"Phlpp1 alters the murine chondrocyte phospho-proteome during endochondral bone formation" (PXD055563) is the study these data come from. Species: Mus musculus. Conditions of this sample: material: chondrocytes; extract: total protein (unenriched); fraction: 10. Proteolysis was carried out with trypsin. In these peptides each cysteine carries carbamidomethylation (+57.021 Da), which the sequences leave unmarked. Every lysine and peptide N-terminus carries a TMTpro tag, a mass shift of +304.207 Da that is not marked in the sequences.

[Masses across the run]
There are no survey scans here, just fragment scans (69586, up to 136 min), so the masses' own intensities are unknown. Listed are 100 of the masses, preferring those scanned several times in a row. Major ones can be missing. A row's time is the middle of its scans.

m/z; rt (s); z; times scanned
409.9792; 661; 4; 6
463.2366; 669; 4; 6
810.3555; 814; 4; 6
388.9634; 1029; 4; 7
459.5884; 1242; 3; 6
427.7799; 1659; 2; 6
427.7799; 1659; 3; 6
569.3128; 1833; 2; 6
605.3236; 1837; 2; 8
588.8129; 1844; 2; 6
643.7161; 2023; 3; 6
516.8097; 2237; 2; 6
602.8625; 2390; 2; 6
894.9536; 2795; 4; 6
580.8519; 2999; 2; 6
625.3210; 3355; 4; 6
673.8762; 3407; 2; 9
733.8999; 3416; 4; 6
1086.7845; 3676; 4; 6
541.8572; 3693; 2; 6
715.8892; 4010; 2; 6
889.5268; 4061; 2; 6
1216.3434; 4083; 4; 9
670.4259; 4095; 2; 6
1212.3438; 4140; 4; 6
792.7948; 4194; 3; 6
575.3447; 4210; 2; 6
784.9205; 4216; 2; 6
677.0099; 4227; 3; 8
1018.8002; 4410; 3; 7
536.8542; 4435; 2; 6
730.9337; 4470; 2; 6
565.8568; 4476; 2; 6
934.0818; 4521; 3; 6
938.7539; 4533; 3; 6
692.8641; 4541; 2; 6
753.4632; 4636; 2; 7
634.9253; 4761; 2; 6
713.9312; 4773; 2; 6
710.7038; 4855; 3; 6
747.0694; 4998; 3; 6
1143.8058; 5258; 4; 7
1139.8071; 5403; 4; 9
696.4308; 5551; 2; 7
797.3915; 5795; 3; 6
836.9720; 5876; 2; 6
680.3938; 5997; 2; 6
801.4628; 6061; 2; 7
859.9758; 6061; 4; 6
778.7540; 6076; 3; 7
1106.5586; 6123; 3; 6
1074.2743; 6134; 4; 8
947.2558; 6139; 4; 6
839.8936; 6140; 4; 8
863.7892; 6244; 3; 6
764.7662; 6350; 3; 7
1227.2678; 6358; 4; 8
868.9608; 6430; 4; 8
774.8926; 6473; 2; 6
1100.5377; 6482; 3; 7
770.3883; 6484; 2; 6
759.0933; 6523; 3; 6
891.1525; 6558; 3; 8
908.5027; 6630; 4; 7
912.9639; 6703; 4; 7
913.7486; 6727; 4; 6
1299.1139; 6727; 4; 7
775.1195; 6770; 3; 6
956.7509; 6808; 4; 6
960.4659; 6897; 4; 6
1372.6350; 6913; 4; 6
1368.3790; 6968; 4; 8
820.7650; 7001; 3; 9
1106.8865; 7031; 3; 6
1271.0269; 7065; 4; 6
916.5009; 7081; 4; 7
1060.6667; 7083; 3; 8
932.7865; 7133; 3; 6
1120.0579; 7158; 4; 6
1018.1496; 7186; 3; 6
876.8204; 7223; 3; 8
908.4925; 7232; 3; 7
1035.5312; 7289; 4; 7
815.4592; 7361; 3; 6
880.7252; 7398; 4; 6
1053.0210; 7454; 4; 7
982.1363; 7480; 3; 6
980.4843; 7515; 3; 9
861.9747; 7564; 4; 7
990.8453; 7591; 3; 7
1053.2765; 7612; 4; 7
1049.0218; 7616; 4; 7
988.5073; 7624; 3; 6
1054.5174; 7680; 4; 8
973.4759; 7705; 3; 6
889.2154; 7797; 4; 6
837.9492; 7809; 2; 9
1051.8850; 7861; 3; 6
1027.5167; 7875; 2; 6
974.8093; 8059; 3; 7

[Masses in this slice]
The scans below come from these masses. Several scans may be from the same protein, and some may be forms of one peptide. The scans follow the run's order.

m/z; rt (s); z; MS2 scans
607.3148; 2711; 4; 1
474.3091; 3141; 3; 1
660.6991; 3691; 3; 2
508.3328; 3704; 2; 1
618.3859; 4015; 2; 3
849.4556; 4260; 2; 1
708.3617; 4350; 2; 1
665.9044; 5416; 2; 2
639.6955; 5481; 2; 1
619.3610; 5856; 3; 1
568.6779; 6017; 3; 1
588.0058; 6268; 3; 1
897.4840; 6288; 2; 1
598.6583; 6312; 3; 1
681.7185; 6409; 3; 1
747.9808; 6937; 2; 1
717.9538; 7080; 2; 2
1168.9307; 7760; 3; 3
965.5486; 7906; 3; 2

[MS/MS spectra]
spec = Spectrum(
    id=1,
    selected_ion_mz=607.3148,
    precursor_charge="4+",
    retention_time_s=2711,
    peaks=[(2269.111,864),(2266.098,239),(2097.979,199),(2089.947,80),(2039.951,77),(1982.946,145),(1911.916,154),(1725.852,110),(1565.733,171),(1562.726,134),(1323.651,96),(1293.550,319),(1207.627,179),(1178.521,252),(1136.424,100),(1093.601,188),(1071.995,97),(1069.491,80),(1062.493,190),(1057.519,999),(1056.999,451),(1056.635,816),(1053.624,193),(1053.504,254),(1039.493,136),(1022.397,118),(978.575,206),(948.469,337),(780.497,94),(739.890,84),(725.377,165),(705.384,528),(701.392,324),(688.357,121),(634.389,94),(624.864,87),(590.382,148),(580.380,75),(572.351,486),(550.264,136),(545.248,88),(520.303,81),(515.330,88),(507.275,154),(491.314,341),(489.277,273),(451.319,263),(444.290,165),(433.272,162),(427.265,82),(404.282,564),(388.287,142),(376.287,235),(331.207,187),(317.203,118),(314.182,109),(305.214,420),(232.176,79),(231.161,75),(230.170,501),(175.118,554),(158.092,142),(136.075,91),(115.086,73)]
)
Interpreted peaks: {"175.118": "y1 +R", "331.207": "y3 +GV", "444.290": "y4 +I", "515.330": "y5 +A", "572.351": "y6 +G", "701.392": "y7 +E", "624.864": "y9++ +DK", "739.890": "y11++ +DD", "231.161": "b1++ +R", "705.384": "b3 +ED", "948.469": "b6 +AGD", "1178.521": "b8 +DD", "1293.550": "b9 +D", "1725.852": "b10 +K", "1911.916": "b12 +EG", "1982.946": "b13 +A", "158.092": "y1-NH3", "314.182": "y3-NH3", "427.265": "y4-NH3", "688.357": "b3-NH3", "305.214": "tag ion"}
Best candidate: REDAGDDDDKEGAIGVR (confidence 0.99)

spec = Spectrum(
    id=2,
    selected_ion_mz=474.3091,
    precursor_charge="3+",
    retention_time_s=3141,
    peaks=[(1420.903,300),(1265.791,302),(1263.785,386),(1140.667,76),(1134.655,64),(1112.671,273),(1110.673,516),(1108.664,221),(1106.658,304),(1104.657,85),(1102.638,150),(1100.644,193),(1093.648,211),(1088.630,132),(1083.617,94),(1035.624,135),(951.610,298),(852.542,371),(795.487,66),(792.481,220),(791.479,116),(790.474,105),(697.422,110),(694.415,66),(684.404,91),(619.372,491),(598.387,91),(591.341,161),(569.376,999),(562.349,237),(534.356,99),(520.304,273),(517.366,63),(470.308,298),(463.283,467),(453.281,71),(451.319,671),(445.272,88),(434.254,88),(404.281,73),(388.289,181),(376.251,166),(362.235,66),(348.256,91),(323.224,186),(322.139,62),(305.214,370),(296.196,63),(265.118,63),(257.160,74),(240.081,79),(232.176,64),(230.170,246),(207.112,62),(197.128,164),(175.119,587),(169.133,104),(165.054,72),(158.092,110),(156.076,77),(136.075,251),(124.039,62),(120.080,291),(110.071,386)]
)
Interpreted peaks: {"175.119": "y1 +R", "470.308": "y4 +PVV", "569.376": "y5 +V", "684.404": "y6 +D", "852.542": "b2 +KD", "951.610": "b3 +V", "158.092": "y1-NH3", "257.160": "y2-NH3", "453.281": "y4-NH3", "1420.903": "precursor", "296.196": "int VPV", "305.214": "tag ion"}
Best candidate: KDVPVVR (confidence 0.98)

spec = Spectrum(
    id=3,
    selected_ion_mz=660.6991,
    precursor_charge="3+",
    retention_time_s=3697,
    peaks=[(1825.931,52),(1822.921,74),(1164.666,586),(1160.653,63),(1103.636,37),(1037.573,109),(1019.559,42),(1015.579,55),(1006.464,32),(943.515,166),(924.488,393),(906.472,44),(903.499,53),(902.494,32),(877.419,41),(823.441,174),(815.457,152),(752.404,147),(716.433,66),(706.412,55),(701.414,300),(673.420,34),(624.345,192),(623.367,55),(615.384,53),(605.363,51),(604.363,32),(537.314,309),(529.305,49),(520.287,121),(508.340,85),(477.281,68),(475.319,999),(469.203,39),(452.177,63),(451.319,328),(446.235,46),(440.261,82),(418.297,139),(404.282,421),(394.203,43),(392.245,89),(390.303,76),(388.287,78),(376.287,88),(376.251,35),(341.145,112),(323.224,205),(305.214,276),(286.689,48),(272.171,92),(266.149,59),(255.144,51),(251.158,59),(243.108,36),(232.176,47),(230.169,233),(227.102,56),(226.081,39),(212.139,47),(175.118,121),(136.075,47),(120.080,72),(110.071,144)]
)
Interpreted peaks: {"175.118": "y1 +R", "272.171": "y2 +P", "440.261": "y4 +PA", "537.314": "y5 +P", "624.345": "y6 +S", "752.404": "y7 +Q", "823.441": "y8 +A", "924.488": "y9 +T", "1037.573": "y10 +L", "404.282": "b1 +V", "475.319": "b2 +A", "701.414": "b4 +PE", "815.457": "b5 +N", "943.515": "b6 +Q", "255.144": "y2-NH3", "520.287": "y5-NH3", "906.472": "y9-H2O", "1019.559": "y10-H2O", "376.287": "a1", "673.420": "a4", "227.102": "int PE", "243.108": "int NQ", "266.149": "int PPA", "341.145": "int PEN", "469.203": "int PENQ", "305.214": "tag ion"}
Best candidate: VAPENQLTAQSPPAPR (confidence 0.99)

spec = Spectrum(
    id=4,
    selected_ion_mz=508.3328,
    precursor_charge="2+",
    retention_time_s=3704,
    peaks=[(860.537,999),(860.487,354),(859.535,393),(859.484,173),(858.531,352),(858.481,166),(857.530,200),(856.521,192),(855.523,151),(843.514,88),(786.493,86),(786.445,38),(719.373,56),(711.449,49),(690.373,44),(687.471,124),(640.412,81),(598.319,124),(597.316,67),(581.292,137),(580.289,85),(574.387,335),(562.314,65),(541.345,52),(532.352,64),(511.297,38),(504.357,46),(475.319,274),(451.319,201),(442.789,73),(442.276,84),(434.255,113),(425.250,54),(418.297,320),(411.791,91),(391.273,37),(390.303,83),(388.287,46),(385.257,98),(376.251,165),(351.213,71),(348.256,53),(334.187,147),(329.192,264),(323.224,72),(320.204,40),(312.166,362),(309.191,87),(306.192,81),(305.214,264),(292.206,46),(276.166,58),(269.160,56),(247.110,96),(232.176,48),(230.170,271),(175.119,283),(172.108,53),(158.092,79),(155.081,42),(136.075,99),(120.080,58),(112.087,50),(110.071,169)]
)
Interpreted peaks: {"175.119": "y1 +R", "329.192": "y3 +PG", "442.276": "y4 +L", "541.345": "y5 +V", "640.412": "y6 +V", "376.251": "b1 +A", "475.319": "b2 +V", "574.387": "b3 +V", "687.471": "b4 +L", "158.092": "y1-NH3", "312.166": "y3-NH3", "425.250": "y4-NH3", "348.256": "a1", "112.087": "imm. R-NH3", "305.214": "tag ion"}
Best candidate: AVVLPGR (confidence 0.98)

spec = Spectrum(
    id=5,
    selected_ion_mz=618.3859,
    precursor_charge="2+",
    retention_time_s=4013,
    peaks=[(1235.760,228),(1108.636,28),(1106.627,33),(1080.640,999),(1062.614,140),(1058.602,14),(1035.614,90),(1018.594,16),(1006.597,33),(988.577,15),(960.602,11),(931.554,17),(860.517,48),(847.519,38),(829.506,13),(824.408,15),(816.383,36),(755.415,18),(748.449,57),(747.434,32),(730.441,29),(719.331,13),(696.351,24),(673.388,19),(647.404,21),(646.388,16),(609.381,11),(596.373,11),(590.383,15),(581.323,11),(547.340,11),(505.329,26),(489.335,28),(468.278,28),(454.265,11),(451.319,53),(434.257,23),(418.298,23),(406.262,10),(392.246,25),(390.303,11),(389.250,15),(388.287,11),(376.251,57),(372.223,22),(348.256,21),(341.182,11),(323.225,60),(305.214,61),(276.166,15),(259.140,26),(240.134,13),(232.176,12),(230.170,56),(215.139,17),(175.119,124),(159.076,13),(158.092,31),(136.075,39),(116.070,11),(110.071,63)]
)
Interpreted peaks: {"175.119": "y1 +R", "276.166": "y2 +T", "389.250": "y3 +L", "646.388": "y6 +GTV", "747.434": "y7 +T", "860.517": "y8 +I", "376.251": "b1 +A", "489.335": "b2 +I", "590.383": "b3 +T", "647.404": "b4 +G", "748.449": "b5 +T", "847.519": "b6 +V", "960.602": "b7 +L", "158.092": "y1-NH3", "259.140": "y2-NH3", "372.223": "y3-NH3", "730.441": "b5-H2O", "829.506": "b6-H2O", "348.256": "a1", "609.381": "precursor-H2O++", "1235.760": "precursor", "305.214": "tag ion"}
Best candidate: AITGTVLTR (confidence 0.99)

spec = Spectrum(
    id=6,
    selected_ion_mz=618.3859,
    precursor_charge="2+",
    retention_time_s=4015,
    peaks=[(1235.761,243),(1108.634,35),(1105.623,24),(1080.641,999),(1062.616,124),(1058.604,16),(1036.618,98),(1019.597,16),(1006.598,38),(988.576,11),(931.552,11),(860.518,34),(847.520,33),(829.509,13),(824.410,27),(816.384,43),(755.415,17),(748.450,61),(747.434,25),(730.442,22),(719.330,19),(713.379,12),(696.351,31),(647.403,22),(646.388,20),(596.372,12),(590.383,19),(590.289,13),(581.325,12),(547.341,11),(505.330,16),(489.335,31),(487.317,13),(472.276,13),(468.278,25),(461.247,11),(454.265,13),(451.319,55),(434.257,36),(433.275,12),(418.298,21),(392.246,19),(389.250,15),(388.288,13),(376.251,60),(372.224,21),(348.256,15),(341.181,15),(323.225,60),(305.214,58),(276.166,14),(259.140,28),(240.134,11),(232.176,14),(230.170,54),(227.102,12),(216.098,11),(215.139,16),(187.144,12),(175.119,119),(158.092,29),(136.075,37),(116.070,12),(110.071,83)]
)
The same precursor as scan 5 and at about the same time. Recurring here: that scan's b5, b6, y1, y2, y3, y6, y7 and y8.
Interpreted peaks: {"175.119": "y1 +R", "276.166": "y2 +T", "389.250": "y3 +L", "646.388": "y6 +GTV", "747.434": "y7 +T", "860.518": "y8 +I", "376.251": "b1 +A", "489.335": "b2 +I", "590.383": "b3 +T", "647.403": "b4 +G", "748.450": "b5 +T", "847.520": "b6 +V", "158.092": "y1-NH3", "259.140": "y2-NH3", "372.224": "y3-NH3", "730.442": "b5-H2O", "829.509": "b6-H2O", "348.256": "a1", "1235.761": "precursor", "305.214": "tag ion"}
Best candidate: AITGTVLTR (confidence 0.99)

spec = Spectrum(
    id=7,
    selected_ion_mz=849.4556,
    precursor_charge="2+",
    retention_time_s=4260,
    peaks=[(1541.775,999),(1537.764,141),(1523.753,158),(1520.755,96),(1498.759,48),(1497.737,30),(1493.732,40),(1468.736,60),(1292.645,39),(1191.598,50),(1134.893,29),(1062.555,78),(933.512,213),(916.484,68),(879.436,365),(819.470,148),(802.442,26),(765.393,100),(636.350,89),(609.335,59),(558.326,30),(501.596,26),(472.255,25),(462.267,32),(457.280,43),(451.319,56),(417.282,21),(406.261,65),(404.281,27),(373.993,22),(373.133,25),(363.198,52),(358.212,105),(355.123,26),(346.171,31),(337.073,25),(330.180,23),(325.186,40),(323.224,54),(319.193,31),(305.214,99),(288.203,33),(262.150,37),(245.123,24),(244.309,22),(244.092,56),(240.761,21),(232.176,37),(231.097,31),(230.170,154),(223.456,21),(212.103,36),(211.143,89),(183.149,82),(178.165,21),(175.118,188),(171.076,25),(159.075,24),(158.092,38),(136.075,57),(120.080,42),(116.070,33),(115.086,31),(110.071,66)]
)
Interpreted peaks: {"175.118": "y1 +R", "262.150": "y2 +S", "363.198": "y3 +T", "462.267": "y4 +V", "609.335": "y5 +F", "819.470": "y7 +PI", "933.512": "y8 +N", "1062.555": "y9 +E", "1191.598": "y10 +E", "1292.645": "y11 +T", "406.261": "b1 +T", "636.350": "b3 +TE", "765.393": "b4 +E", "879.436": "b5 +N", "158.092": "y1-NH3", "245.123": "y2-NH3", "346.171": "y3-NH3", "802.442": "y7-NH3", "916.484": "y8-NH3", "325.186": "int NPI", "355.123": "int EEN-H2O", "358.212": "int PIF", "373.133": "int EEN", "457.280": "int PIFV", "472.255": "int NPIF", "558.326": "int PIFVT", "120.080": "imm. F", "305.214": "tag ion"}
Best candidate: TTEENPIFVTSR (confidence 0.99)

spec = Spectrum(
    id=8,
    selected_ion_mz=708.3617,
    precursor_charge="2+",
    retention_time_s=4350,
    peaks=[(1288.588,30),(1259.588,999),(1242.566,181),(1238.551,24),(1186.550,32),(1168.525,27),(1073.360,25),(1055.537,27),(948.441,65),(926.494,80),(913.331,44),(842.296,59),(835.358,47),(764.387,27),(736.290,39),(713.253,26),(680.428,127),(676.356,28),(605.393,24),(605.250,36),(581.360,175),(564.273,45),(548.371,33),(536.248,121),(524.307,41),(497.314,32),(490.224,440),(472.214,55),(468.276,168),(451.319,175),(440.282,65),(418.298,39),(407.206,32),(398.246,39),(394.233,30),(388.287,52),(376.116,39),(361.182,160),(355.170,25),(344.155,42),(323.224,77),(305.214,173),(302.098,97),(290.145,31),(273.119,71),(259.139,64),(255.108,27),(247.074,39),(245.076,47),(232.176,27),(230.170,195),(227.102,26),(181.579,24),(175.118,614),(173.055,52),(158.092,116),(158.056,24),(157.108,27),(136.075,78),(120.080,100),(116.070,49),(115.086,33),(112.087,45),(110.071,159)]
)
Interpreted peaks: {"175.118": "y1 +R", "290.145": "y2 +D", "361.182": "y3 +A", "490.224": "y4 +E", "605.250": "y5 +D", "736.290": "y6 +M", "835.358": "y7 +V", "948.441": "y8 +L", "468.276": "b1 +Y", "581.360": "b2 +L", "680.428": "b3 +V", "926.494": "b5 +MD", "1055.537": "b6 +E", "157.108": "y1-H2O", "158.092": "y1-NH3", "273.119": "y2-NH3", "344.155": "y3-NH3", "472.214": "y4-H2O", "440.282": "a1", "245.076": "int DE", "247.074": "int MD", "376.116": "int MDE", "112.087": "imm. R-NH3", "136.075": "imm. Y", "305.214": "tag ion"}
Best candidate: YLVMDEADR (confidence 0.99)

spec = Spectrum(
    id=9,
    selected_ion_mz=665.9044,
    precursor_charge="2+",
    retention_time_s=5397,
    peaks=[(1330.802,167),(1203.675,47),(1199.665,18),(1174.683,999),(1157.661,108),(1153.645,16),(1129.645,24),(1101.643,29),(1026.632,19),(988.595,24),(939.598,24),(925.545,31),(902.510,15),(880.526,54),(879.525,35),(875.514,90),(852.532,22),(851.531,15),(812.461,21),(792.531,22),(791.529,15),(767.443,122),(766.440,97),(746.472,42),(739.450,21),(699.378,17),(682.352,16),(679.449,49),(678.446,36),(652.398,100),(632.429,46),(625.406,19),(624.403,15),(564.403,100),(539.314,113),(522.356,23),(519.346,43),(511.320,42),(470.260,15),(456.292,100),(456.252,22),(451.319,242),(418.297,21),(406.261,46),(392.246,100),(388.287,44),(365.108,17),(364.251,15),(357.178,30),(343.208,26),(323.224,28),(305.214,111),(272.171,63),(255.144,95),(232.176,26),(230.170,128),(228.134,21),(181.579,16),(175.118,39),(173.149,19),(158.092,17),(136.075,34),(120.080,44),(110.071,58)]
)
Interpreted peaks: {"175.118": "y1 +R", "272.171": "y2 +P", "343.208": "y3 +A", "456.292": "y4 +L", "699.378": "y6 +NE", "812.461": "y7 +L", "925.545": "y8 +I", "406.261": "b1 +T", "519.346": "b2 +I", "632.429": "b3 +L", "746.472": "b4 +N", "875.514": "b5 +E", "988.595": "b6 +L", "158.092": "y1-NH3", "255.144": "y2-NH3", "682.352": "y6-NH3", "1330.802": "precursor", "305.214": "tag ion"}
Best candidate: TILNELAPR (confidence 0.99)

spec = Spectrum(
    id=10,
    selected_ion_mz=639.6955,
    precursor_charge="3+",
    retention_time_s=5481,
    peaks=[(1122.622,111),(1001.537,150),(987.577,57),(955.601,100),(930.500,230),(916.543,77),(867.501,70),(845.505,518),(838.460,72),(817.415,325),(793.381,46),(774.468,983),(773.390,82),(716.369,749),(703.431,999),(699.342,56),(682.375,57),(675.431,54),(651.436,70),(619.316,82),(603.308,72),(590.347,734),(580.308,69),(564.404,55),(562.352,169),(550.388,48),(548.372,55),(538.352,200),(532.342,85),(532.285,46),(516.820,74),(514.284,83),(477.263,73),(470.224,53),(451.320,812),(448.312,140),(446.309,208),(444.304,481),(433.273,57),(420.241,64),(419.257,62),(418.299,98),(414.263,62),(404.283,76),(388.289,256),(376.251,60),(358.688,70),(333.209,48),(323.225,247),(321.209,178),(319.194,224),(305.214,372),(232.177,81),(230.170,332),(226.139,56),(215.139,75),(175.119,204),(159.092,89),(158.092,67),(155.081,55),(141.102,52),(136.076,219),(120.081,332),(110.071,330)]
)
Interpreted peaks: {"175.119": "y1 +R", "532.285": "y5", "619.316": "y6 +S", "716.369": "y7 +P", "358.688": "y7++", "817.415": "y8 +T", "930.500": "y9 +L", "1001.537": "y10 +A", "420.241": "b1 +D", "477.263": "b2 +G", "590.347": "b3 +L", "703.431": "b4 +L", "774.468": "b5 +A", "845.505": "b6 +A", "916.543": "b7 +A", "987.577": "b8 +A", "158.092": "y1-NH3", "699.342": "y7-NH3", "562.352": "a3", "675.431": "a4", "215.139": "int LT", "305.214": "tag ion"}
Best candidate: DGLLAAAALTPSAQGTR (confidence 0.99)

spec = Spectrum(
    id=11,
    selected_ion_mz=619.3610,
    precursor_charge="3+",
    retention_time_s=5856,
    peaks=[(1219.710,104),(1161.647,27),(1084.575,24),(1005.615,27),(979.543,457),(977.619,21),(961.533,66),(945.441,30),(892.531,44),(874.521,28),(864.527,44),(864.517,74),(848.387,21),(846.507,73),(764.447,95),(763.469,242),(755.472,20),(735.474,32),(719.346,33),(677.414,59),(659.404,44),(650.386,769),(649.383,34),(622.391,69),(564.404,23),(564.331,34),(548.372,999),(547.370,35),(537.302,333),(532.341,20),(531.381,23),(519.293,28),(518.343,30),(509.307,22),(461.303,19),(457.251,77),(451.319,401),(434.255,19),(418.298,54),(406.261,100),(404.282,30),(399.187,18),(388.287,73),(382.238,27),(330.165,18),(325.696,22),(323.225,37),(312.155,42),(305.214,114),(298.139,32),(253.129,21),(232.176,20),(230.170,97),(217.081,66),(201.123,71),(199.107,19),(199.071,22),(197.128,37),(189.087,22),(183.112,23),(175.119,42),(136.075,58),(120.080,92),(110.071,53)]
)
Interpreted peaks: {"451.319": "y1 +K", "548.372": "y2 +P", "677.414": "y3 +E", "764.447": "y4 +S", "406.261": "b1 +T", "537.302": "b2 +M", "650.386": "b3 +L", "763.469": "b4 +L", "864.517": "b5 +T", "979.543": "b6 +D", "659.404": "y3-H2O", "519.293": "b2-H2O", "846.507": "b5-H2O", "961.533": "b6-H2O", "1161.647": "b8-H2O", "509.307": "a2", "622.391": "a3", "735.474": "a4", "183.112": "int IS-H2O", "189.087": "int TD-CO", "199.071": "int TD-H2O", "201.123": "int IS", "217.081": "int TD", "312.155": "int LTD-H2O", "330.165": "int LTD", "305.214": "tag ion"}
Best candidate: TMLLTDISEPK (confidence 0.99)

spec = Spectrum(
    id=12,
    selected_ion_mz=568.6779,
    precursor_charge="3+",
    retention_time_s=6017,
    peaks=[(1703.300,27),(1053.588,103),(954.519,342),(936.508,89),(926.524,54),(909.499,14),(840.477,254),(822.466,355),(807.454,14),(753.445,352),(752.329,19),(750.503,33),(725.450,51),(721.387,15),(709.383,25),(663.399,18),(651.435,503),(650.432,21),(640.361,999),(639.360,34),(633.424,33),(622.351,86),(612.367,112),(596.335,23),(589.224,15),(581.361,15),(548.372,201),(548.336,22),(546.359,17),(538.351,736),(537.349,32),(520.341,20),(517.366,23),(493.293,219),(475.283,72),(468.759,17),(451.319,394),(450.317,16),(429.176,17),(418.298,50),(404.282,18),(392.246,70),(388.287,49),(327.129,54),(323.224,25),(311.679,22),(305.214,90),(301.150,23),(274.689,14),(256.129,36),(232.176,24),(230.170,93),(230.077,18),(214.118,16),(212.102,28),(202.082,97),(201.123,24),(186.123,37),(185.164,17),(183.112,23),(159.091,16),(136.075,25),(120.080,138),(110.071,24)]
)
Interpreted peaks: {"451.319": "y1 +K", "538.351": "y2 +S", "651.435": "y3 +L", "750.503": "y4 +V", "392.246": "b1 +S", "493.293": "b2 +T", "640.361": "b3 +F", "753.445": "b4 +I", "840.477": "b5 +S", "954.519": "b6 +N", "1053.588": "b7 +V", "520.341": "y2-H2O", "633.424": "y3-H2O", "475.283": "b2-H2O", "622.351": "b3-H2O", "822.466": "b5-H2O", "936.508": "b6-H2O", "612.367": "a3", "725.450": "a4", "926.524": "a6", "183.112": "int IS-H2O", "186.123": "int NV-CO", "201.123": "int IS", "202.082": "int SN", "214.118": "int NV", "301.150": "int SNV", "120.080": "imm. F", "305.214": "tag ion"}
Best candidate: STFISNVLSK (confidence 0.99)

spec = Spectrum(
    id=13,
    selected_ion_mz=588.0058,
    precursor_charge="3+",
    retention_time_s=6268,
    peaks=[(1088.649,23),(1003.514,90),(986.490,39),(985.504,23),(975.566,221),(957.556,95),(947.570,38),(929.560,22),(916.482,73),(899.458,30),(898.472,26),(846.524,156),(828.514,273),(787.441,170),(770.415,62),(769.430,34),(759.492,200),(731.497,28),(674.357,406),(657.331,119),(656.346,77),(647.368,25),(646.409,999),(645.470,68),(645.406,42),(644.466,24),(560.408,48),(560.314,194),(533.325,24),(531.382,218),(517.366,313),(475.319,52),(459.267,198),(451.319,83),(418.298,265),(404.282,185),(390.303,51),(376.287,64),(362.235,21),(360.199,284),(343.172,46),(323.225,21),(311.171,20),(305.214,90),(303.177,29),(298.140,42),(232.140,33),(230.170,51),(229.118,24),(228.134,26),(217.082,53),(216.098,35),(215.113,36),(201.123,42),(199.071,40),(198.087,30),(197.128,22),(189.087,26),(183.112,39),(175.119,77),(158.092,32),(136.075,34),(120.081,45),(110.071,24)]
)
Interpreted peaks: {"175.119": "y1 +R", "232.140": "y2 +G", "303.177": "y3 +A", "360.199": "y4 +G", "459.267": "y5 +V", "560.314": "y6 +T", "674.357": "y7 +N", "787.441": "y8 +L", "916.482": "y9 +E", "1003.514": "y10 +S", "418.298": "b1 +L", "531.382": "b2 +L", "646.409": "b3 +D", "759.492": "b4 +I", "846.524": "b5 +S", "975.566": "b6 +E", "1088.649": "b7 +L", "158.092": "y1-NH3", "215.113": "y2-NH3", "343.172": "y4-NH3", "656.346": "y7-H2O", "657.331": "y7-NH3", "769.430": "y8-H2O", "770.415": "y8-NH3", "898.472": "y9-H2O", "899.458": "y9-NH3", "985.504": "y10-H2O", "986.490": "y10-NH3", "828.514": "b5-H2O", "957.556": "b6-H2O", "390.303": "a1", "731.497": "a4", "947.570": "a6", "183.112": "int IS-H2O", "189.087": "int SE-CO", "198.087": "int NT-H2O", "199.071": "int SE-H2O", "201.123": "int IS", "216.098": "int NT", "217.082": "int SE", "228.134": "int LN", "229.118": "int LD", "305.214": "tag ion"}
Best candidate: LLDISELNTVGAGR (confidence 0.99)

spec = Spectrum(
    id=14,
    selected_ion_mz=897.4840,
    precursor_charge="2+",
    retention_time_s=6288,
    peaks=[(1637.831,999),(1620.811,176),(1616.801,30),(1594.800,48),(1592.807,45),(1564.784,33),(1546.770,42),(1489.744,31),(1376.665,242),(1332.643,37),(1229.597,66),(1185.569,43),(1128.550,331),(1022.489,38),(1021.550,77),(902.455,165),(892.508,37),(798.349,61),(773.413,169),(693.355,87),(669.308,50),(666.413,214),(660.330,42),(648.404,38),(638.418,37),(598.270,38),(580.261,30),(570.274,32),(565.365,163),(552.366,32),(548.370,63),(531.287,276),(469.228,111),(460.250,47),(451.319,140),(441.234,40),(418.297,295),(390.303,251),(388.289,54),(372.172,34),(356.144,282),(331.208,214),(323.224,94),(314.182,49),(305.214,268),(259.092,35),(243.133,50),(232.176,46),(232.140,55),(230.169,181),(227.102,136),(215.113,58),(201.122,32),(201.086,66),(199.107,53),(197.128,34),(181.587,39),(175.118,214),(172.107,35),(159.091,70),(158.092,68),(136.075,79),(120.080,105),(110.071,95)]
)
Interpreted peaks: {"175.118": "y1 +R", "232.140": "y2 +G", "331.208": "y3 +V", "460.250": "y4 +E", "531.287": "y5 +A", "660.330": "y6 +E", "773.413": "y7 +L", "902.455": "y8 +E", "1128.550": "y10 +PE", "1229.597": "y11 +T", "1376.665": "y12 +F", "418.297": "b1 +I", "565.365": "b2 +F", "666.413": "b3 +T", "892.508": "b5 +PE", "1021.550": "b6 +E", "158.092": "y1-NH3", "215.113": "y2-NH3", "314.182": "y3-NH3", "648.404": "b3-H2O", "390.303": "a1", "638.418": "a3", "199.107": "int TP", "201.086": "int EA", "227.102": "int PE", "243.133": "int EL", "259.092": "int EE", "356.144": "int PEE", "372.172": "int EEL", "469.228": "int PEEL", "598.270": "int PEELE", "669.308": "int PEELEA", "120.080": "imm. F", "305.214": "tag ion"}
Best candidate: IFTPEELEAEVGR (confidence 0.99)

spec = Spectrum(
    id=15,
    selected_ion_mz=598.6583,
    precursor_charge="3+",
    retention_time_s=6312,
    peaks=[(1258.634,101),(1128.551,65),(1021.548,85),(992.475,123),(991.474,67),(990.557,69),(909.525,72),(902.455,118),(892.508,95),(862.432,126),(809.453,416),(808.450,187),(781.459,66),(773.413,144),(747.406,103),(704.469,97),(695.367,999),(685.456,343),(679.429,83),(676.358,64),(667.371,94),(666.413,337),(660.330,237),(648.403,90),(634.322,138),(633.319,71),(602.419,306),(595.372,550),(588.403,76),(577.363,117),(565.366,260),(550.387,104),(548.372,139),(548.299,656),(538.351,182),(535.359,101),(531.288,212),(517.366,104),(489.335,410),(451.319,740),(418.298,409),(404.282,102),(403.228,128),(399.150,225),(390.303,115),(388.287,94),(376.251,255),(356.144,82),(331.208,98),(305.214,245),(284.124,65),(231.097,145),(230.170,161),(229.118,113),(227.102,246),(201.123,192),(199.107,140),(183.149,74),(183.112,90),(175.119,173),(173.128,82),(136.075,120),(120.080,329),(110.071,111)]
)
Same neutral mass as scan 14, in a different charge state and at about the same time. Recurring here: scan 14's b6, y1, y3, y5, y6, y7, y8 and y10.
Interpreted peaks: {"175.119": "y1 +R", "331.208": "y3 +VG", "531.288": "y5 +AE", "660.330": "y6 +E", "773.413": "y7 +L", "902.455": "y8 +E", "1128.551": "y10 +PE", "418.298": "b1 +I", "565.366": "b2 +F", "666.413": "b3 +T", "892.508": "b5 +PE", "1021.548": "b6 +E", "648.403": "b3-H2O", "390.303": "a1", "356.144": "int PEE", "120.080": "imm. F", "305.214": "tag ion"}
Best candidate: IFTPEELEAEVGR (confidence 0.99)

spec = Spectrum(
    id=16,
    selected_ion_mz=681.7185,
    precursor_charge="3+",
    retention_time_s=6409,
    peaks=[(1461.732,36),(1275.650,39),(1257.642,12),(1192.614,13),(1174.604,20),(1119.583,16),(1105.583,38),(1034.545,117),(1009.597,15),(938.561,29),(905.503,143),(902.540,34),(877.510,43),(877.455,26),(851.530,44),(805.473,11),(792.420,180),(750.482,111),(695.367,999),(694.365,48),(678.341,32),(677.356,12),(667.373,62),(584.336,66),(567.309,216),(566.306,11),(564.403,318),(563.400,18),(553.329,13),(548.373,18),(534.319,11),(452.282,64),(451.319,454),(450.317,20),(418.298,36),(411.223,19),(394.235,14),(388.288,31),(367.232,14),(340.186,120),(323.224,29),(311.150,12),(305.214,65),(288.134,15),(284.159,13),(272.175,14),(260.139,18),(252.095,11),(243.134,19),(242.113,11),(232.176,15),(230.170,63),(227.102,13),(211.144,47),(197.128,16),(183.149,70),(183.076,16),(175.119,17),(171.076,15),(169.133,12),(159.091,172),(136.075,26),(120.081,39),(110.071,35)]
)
Interpreted peaks: {"451.319": "y1 +K", "564.403": "y2 +L", "750.482": "y3 +W", "851.530": "y4 +T", "938.561": "y5 +S", "1009.597": "y6 +A", "452.282": "b1 +F", "567.309": "b2 +D", "695.367": "b3 +Q", "792.420": "b4 +P", "905.503": "b5 +L", "1034.545": "b6 +E", "1105.583": "b7 +A", "1192.614": "b8 +S", "367.232": "y3-NH3++", "677.356": "b3-H2O", "678.341": "b3-NH3", "1174.604": "b8-H2O", "1275.650": "b9-H2O", "1461.732": "b10-H2O", "667.373": "a3", "877.510": "a5", "183.149": "int PL-CO", "211.144": "int PL", "243.134": "int LE", "260.139": "int TW-CO", "288.134": "int TW", "340.186": "int PLE", "411.223": "int PLEA", "120.081": "imm. F", "159.091": "imm. W", "305.214": "tag ion"}
Best candidate: FDQPLEASTWLK (confidence 0.99)

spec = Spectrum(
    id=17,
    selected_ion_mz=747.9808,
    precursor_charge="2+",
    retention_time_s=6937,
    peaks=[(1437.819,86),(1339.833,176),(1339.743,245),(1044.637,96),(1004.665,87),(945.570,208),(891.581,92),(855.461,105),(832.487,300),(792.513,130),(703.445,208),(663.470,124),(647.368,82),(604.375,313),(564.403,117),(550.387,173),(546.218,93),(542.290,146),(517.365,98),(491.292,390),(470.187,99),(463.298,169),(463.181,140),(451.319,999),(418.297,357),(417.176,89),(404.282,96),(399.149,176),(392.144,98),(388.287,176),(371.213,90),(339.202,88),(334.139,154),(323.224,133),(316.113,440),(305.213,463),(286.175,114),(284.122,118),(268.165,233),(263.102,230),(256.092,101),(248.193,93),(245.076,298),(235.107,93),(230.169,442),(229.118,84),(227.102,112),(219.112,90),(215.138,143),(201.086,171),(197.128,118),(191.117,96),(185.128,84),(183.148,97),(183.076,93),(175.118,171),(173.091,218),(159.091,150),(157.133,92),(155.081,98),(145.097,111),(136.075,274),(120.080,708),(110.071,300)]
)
Interpreted peaks: {"451.319": "y1 +K", "550.387": "y2 +V", "663.470": "y3 +L", "792.513": "y4 +E", "891.581": "y5 +V", "1004.665": "y6 +L", "491.292": "b1 +W", "604.375": "b2 +L", "703.445": "b3 +V", "832.487": "b4 +E", "945.570": "b5 +L", "1044.637": "b6 +V", "463.298": "a1", "159.091": "imm. W", "305.213": "tag ion"}
Best candidate: WLVELVK (confidence 0.99)

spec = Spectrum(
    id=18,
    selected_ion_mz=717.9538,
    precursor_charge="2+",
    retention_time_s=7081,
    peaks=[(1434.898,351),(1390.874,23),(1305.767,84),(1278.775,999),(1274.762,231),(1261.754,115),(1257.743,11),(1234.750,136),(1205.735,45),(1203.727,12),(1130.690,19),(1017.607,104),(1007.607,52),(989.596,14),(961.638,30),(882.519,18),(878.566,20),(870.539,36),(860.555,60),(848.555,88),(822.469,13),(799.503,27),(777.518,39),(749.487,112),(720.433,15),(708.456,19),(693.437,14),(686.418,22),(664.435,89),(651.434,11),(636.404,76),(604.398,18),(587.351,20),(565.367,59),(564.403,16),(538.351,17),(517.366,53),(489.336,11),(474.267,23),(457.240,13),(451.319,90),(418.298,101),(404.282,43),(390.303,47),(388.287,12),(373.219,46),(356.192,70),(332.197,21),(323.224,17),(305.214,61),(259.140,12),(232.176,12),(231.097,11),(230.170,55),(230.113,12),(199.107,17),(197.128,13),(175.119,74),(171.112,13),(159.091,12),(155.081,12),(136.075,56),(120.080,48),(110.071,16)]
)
Interpreted peaks: {"175.119": "y1 +R", "373.219": "y3 +PT", "474.267": "y4 +T", "587.351": "y5 +L", "686.418": "y6 +V", "799.503": "y7 +L", "870.539": "y8 +A", "1017.607": "y9 +F", "418.298": "b1 +L", "565.367": "b2 +F", "636.404": "b3 +A", "749.487": "b4 +L", "848.555": "b5 +V", "961.638": "b6 +L", "259.140": "y2-NH3", "356.192": "y3-NH3", "457.240": "y4-NH3", "390.303": "a1", "1434.898": "precursor", "332.197": "int FAL", "120.080": "imm. F", "305.214": "tag ion"}
Best candidate: LFALVLTPTR (confidence 0.99)

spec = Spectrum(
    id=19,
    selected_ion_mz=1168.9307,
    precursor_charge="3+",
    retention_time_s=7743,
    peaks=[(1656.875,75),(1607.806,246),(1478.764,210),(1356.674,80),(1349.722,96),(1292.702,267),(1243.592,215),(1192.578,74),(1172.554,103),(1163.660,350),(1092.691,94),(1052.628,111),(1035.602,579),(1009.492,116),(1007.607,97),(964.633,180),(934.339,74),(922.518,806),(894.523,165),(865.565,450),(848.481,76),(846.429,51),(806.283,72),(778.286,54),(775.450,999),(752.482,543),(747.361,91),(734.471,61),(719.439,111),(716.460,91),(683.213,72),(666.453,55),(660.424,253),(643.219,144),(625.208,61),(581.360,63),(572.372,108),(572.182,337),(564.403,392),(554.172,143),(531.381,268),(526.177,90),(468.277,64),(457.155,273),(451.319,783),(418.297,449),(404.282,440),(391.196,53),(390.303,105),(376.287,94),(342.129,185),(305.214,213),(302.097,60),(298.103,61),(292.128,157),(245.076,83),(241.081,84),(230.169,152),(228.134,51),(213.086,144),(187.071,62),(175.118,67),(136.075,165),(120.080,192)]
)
Interpreted peaks: {"451.319": "y1 +K", "564.403": "y2 +L", "752.482": "y4 +ST", "865.565": "y5 +L", "964.633": "y6 +V", "1092.691": "y7 +Q", "418.297": "b1 +L", "531.381": "b2 +L", "660.424": "b3 +E", "775.450": "b4 +D", "922.518": "b5 +F", "1035.602": "b6 +L", "1163.660": "b7 +Q", "1292.702": "b8 +E", "1349.722": "b9 +G", "1478.764": "b10 +E", "1607.806": "b11 +E", "734.471": "y4-H2O", "390.303": "a1", "894.523": "a5", "1007.607": "a6", "187.071": "int EG", "213.086": "int PD", "228.134": "int QV", "245.076": "int ED", "292.128": "int YQ", "302.097": "int DDA", "342.129": "int EPD", "391.196": "int YQV", "457.155": "int PDED", "572.182": "int PDEDD", "643.219": "int PDEDDA", "120.080": "imm. F", "136.075": "imm. Y", "305.214": "tag ion"}
Best candidate: LLEDFLQEGEEPDEDDAYQVLSTLK (confidence 0.99)

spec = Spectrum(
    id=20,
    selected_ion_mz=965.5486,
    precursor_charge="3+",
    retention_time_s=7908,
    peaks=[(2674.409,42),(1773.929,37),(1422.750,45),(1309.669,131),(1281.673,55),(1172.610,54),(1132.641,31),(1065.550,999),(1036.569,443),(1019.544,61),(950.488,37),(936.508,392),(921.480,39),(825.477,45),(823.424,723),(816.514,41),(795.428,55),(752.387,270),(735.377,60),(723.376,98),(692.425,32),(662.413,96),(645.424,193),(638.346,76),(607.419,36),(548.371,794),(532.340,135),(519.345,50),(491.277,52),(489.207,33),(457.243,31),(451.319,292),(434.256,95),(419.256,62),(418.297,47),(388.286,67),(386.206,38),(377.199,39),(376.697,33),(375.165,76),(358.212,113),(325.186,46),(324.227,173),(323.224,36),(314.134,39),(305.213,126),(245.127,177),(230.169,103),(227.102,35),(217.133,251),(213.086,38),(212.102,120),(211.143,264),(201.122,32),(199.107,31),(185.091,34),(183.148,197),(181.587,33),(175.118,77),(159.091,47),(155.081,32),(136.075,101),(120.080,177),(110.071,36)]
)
Interpreted peaks: {"451.319": "y1 +K", "548.371": "y2 +P", "662.413": "y3 +N", "825.477": "y4 +Y", "1036.569": "y6 +PN", "434.256": "b1 +E", "491.277": "b2 +G", "638.346": "b3 +F", "752.387": "b4 +N", "823.424": "b5 +A", "936.508": "b6 +L", "1065.550": "b7 +E", "1309.669": "b9 +PF", "1422.750": "b10 +L", "1019.544": "y6-NH3", "795.428": "a5", "1281.673": "a9", "183.148": "int LP-CO", "199.107": "int EP-CO", "211.143": "int LP", "212.102": "int PN", "217.133": "int PF-CO", "227.102": "int EP", "245.127": "int PF", "324.227": "int LPI", "325.186": "int IPN", "358.212": "int PFL", "375.165": "int PNY", "489.207": "int PNYN", "120.080": "imm. F", "136.075": "imm. Y", "305.213": "tag ion"}
Best candidate: EGFNALEPFLPILIPNYNPK (confidence 0.99)

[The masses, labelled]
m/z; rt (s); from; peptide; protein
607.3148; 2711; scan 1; REDAGDDDDKEGAIGVR; Ddx47
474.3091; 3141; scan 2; KDVPVVR; Ahctf1
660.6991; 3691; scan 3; VAPENQLTAQSPPAPR; Ahctf1
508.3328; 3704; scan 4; AVVLPGR; Ahctf1 (or a close relative)
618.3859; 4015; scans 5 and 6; AITGTVLTR; Ahctf1
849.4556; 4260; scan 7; TTEENPIFVTSR; Tbk1
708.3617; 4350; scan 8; YLVMDEADR; Ddx47
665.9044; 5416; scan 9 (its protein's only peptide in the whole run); TILNELAPR; Commd2 (rests on one peptide)
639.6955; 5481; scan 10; DGLLAAAALTPSAQGTR; Ahctf1
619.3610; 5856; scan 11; TMLLTDISEPK; Ahctf1
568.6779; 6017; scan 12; STFISNVLSK; Ahctf1
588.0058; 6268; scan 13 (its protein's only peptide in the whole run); LLDISELNTVGAGR; Nelfa (rests on one peptide)
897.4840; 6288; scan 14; IFTPEELEAEVGR; Hspa13
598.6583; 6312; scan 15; IFTPEELEAEVGR; Hspa13
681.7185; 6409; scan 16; FDQPLEASTWLK; Dap3
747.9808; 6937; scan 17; WLVELVK; Tbk1
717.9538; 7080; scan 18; LFALVLTPTR; Ddx47
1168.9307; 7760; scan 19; LLEDFLQEGEEPDEDDAYQVLSTLK; Stag2
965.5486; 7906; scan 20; EGFNALEPFLPILIPNYNPK; Dap3

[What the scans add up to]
- Scans 1, 8 and 18: 3 peptides of Probable ATP-dependent RNA helicase DDX47 (Ddx47, Q9CWX9). These scans cover residues 93-102, 170-178 and 425-441 of its 455 residues.
- Scans 2, 3, 4, 5, 6, 10, 11 and 12: 7 peptides of Protein ELYS (Ahctf1, Q8CJF7). These scans cover residues 119-125, 1043-1061, 1782-1797, 1984-1990, 2058-2074 and 2080-2090 of its 2243 residues. 1 of the peptides could also come from a close relative.
- Scans 7 and 17: 2 peptides of Serine/threonine-protein kinase TBK1 (Tbk1, Q9WUN2). These scans cover residues 373-384 and 445-451 of its 729 residues.
- Scans 16 and 20: 2 peptides of Small ribosomal subunit protein mS29 (Dap3, Q9ER88). These scans cover residues 171-182 and 325-344 of its 391 residues.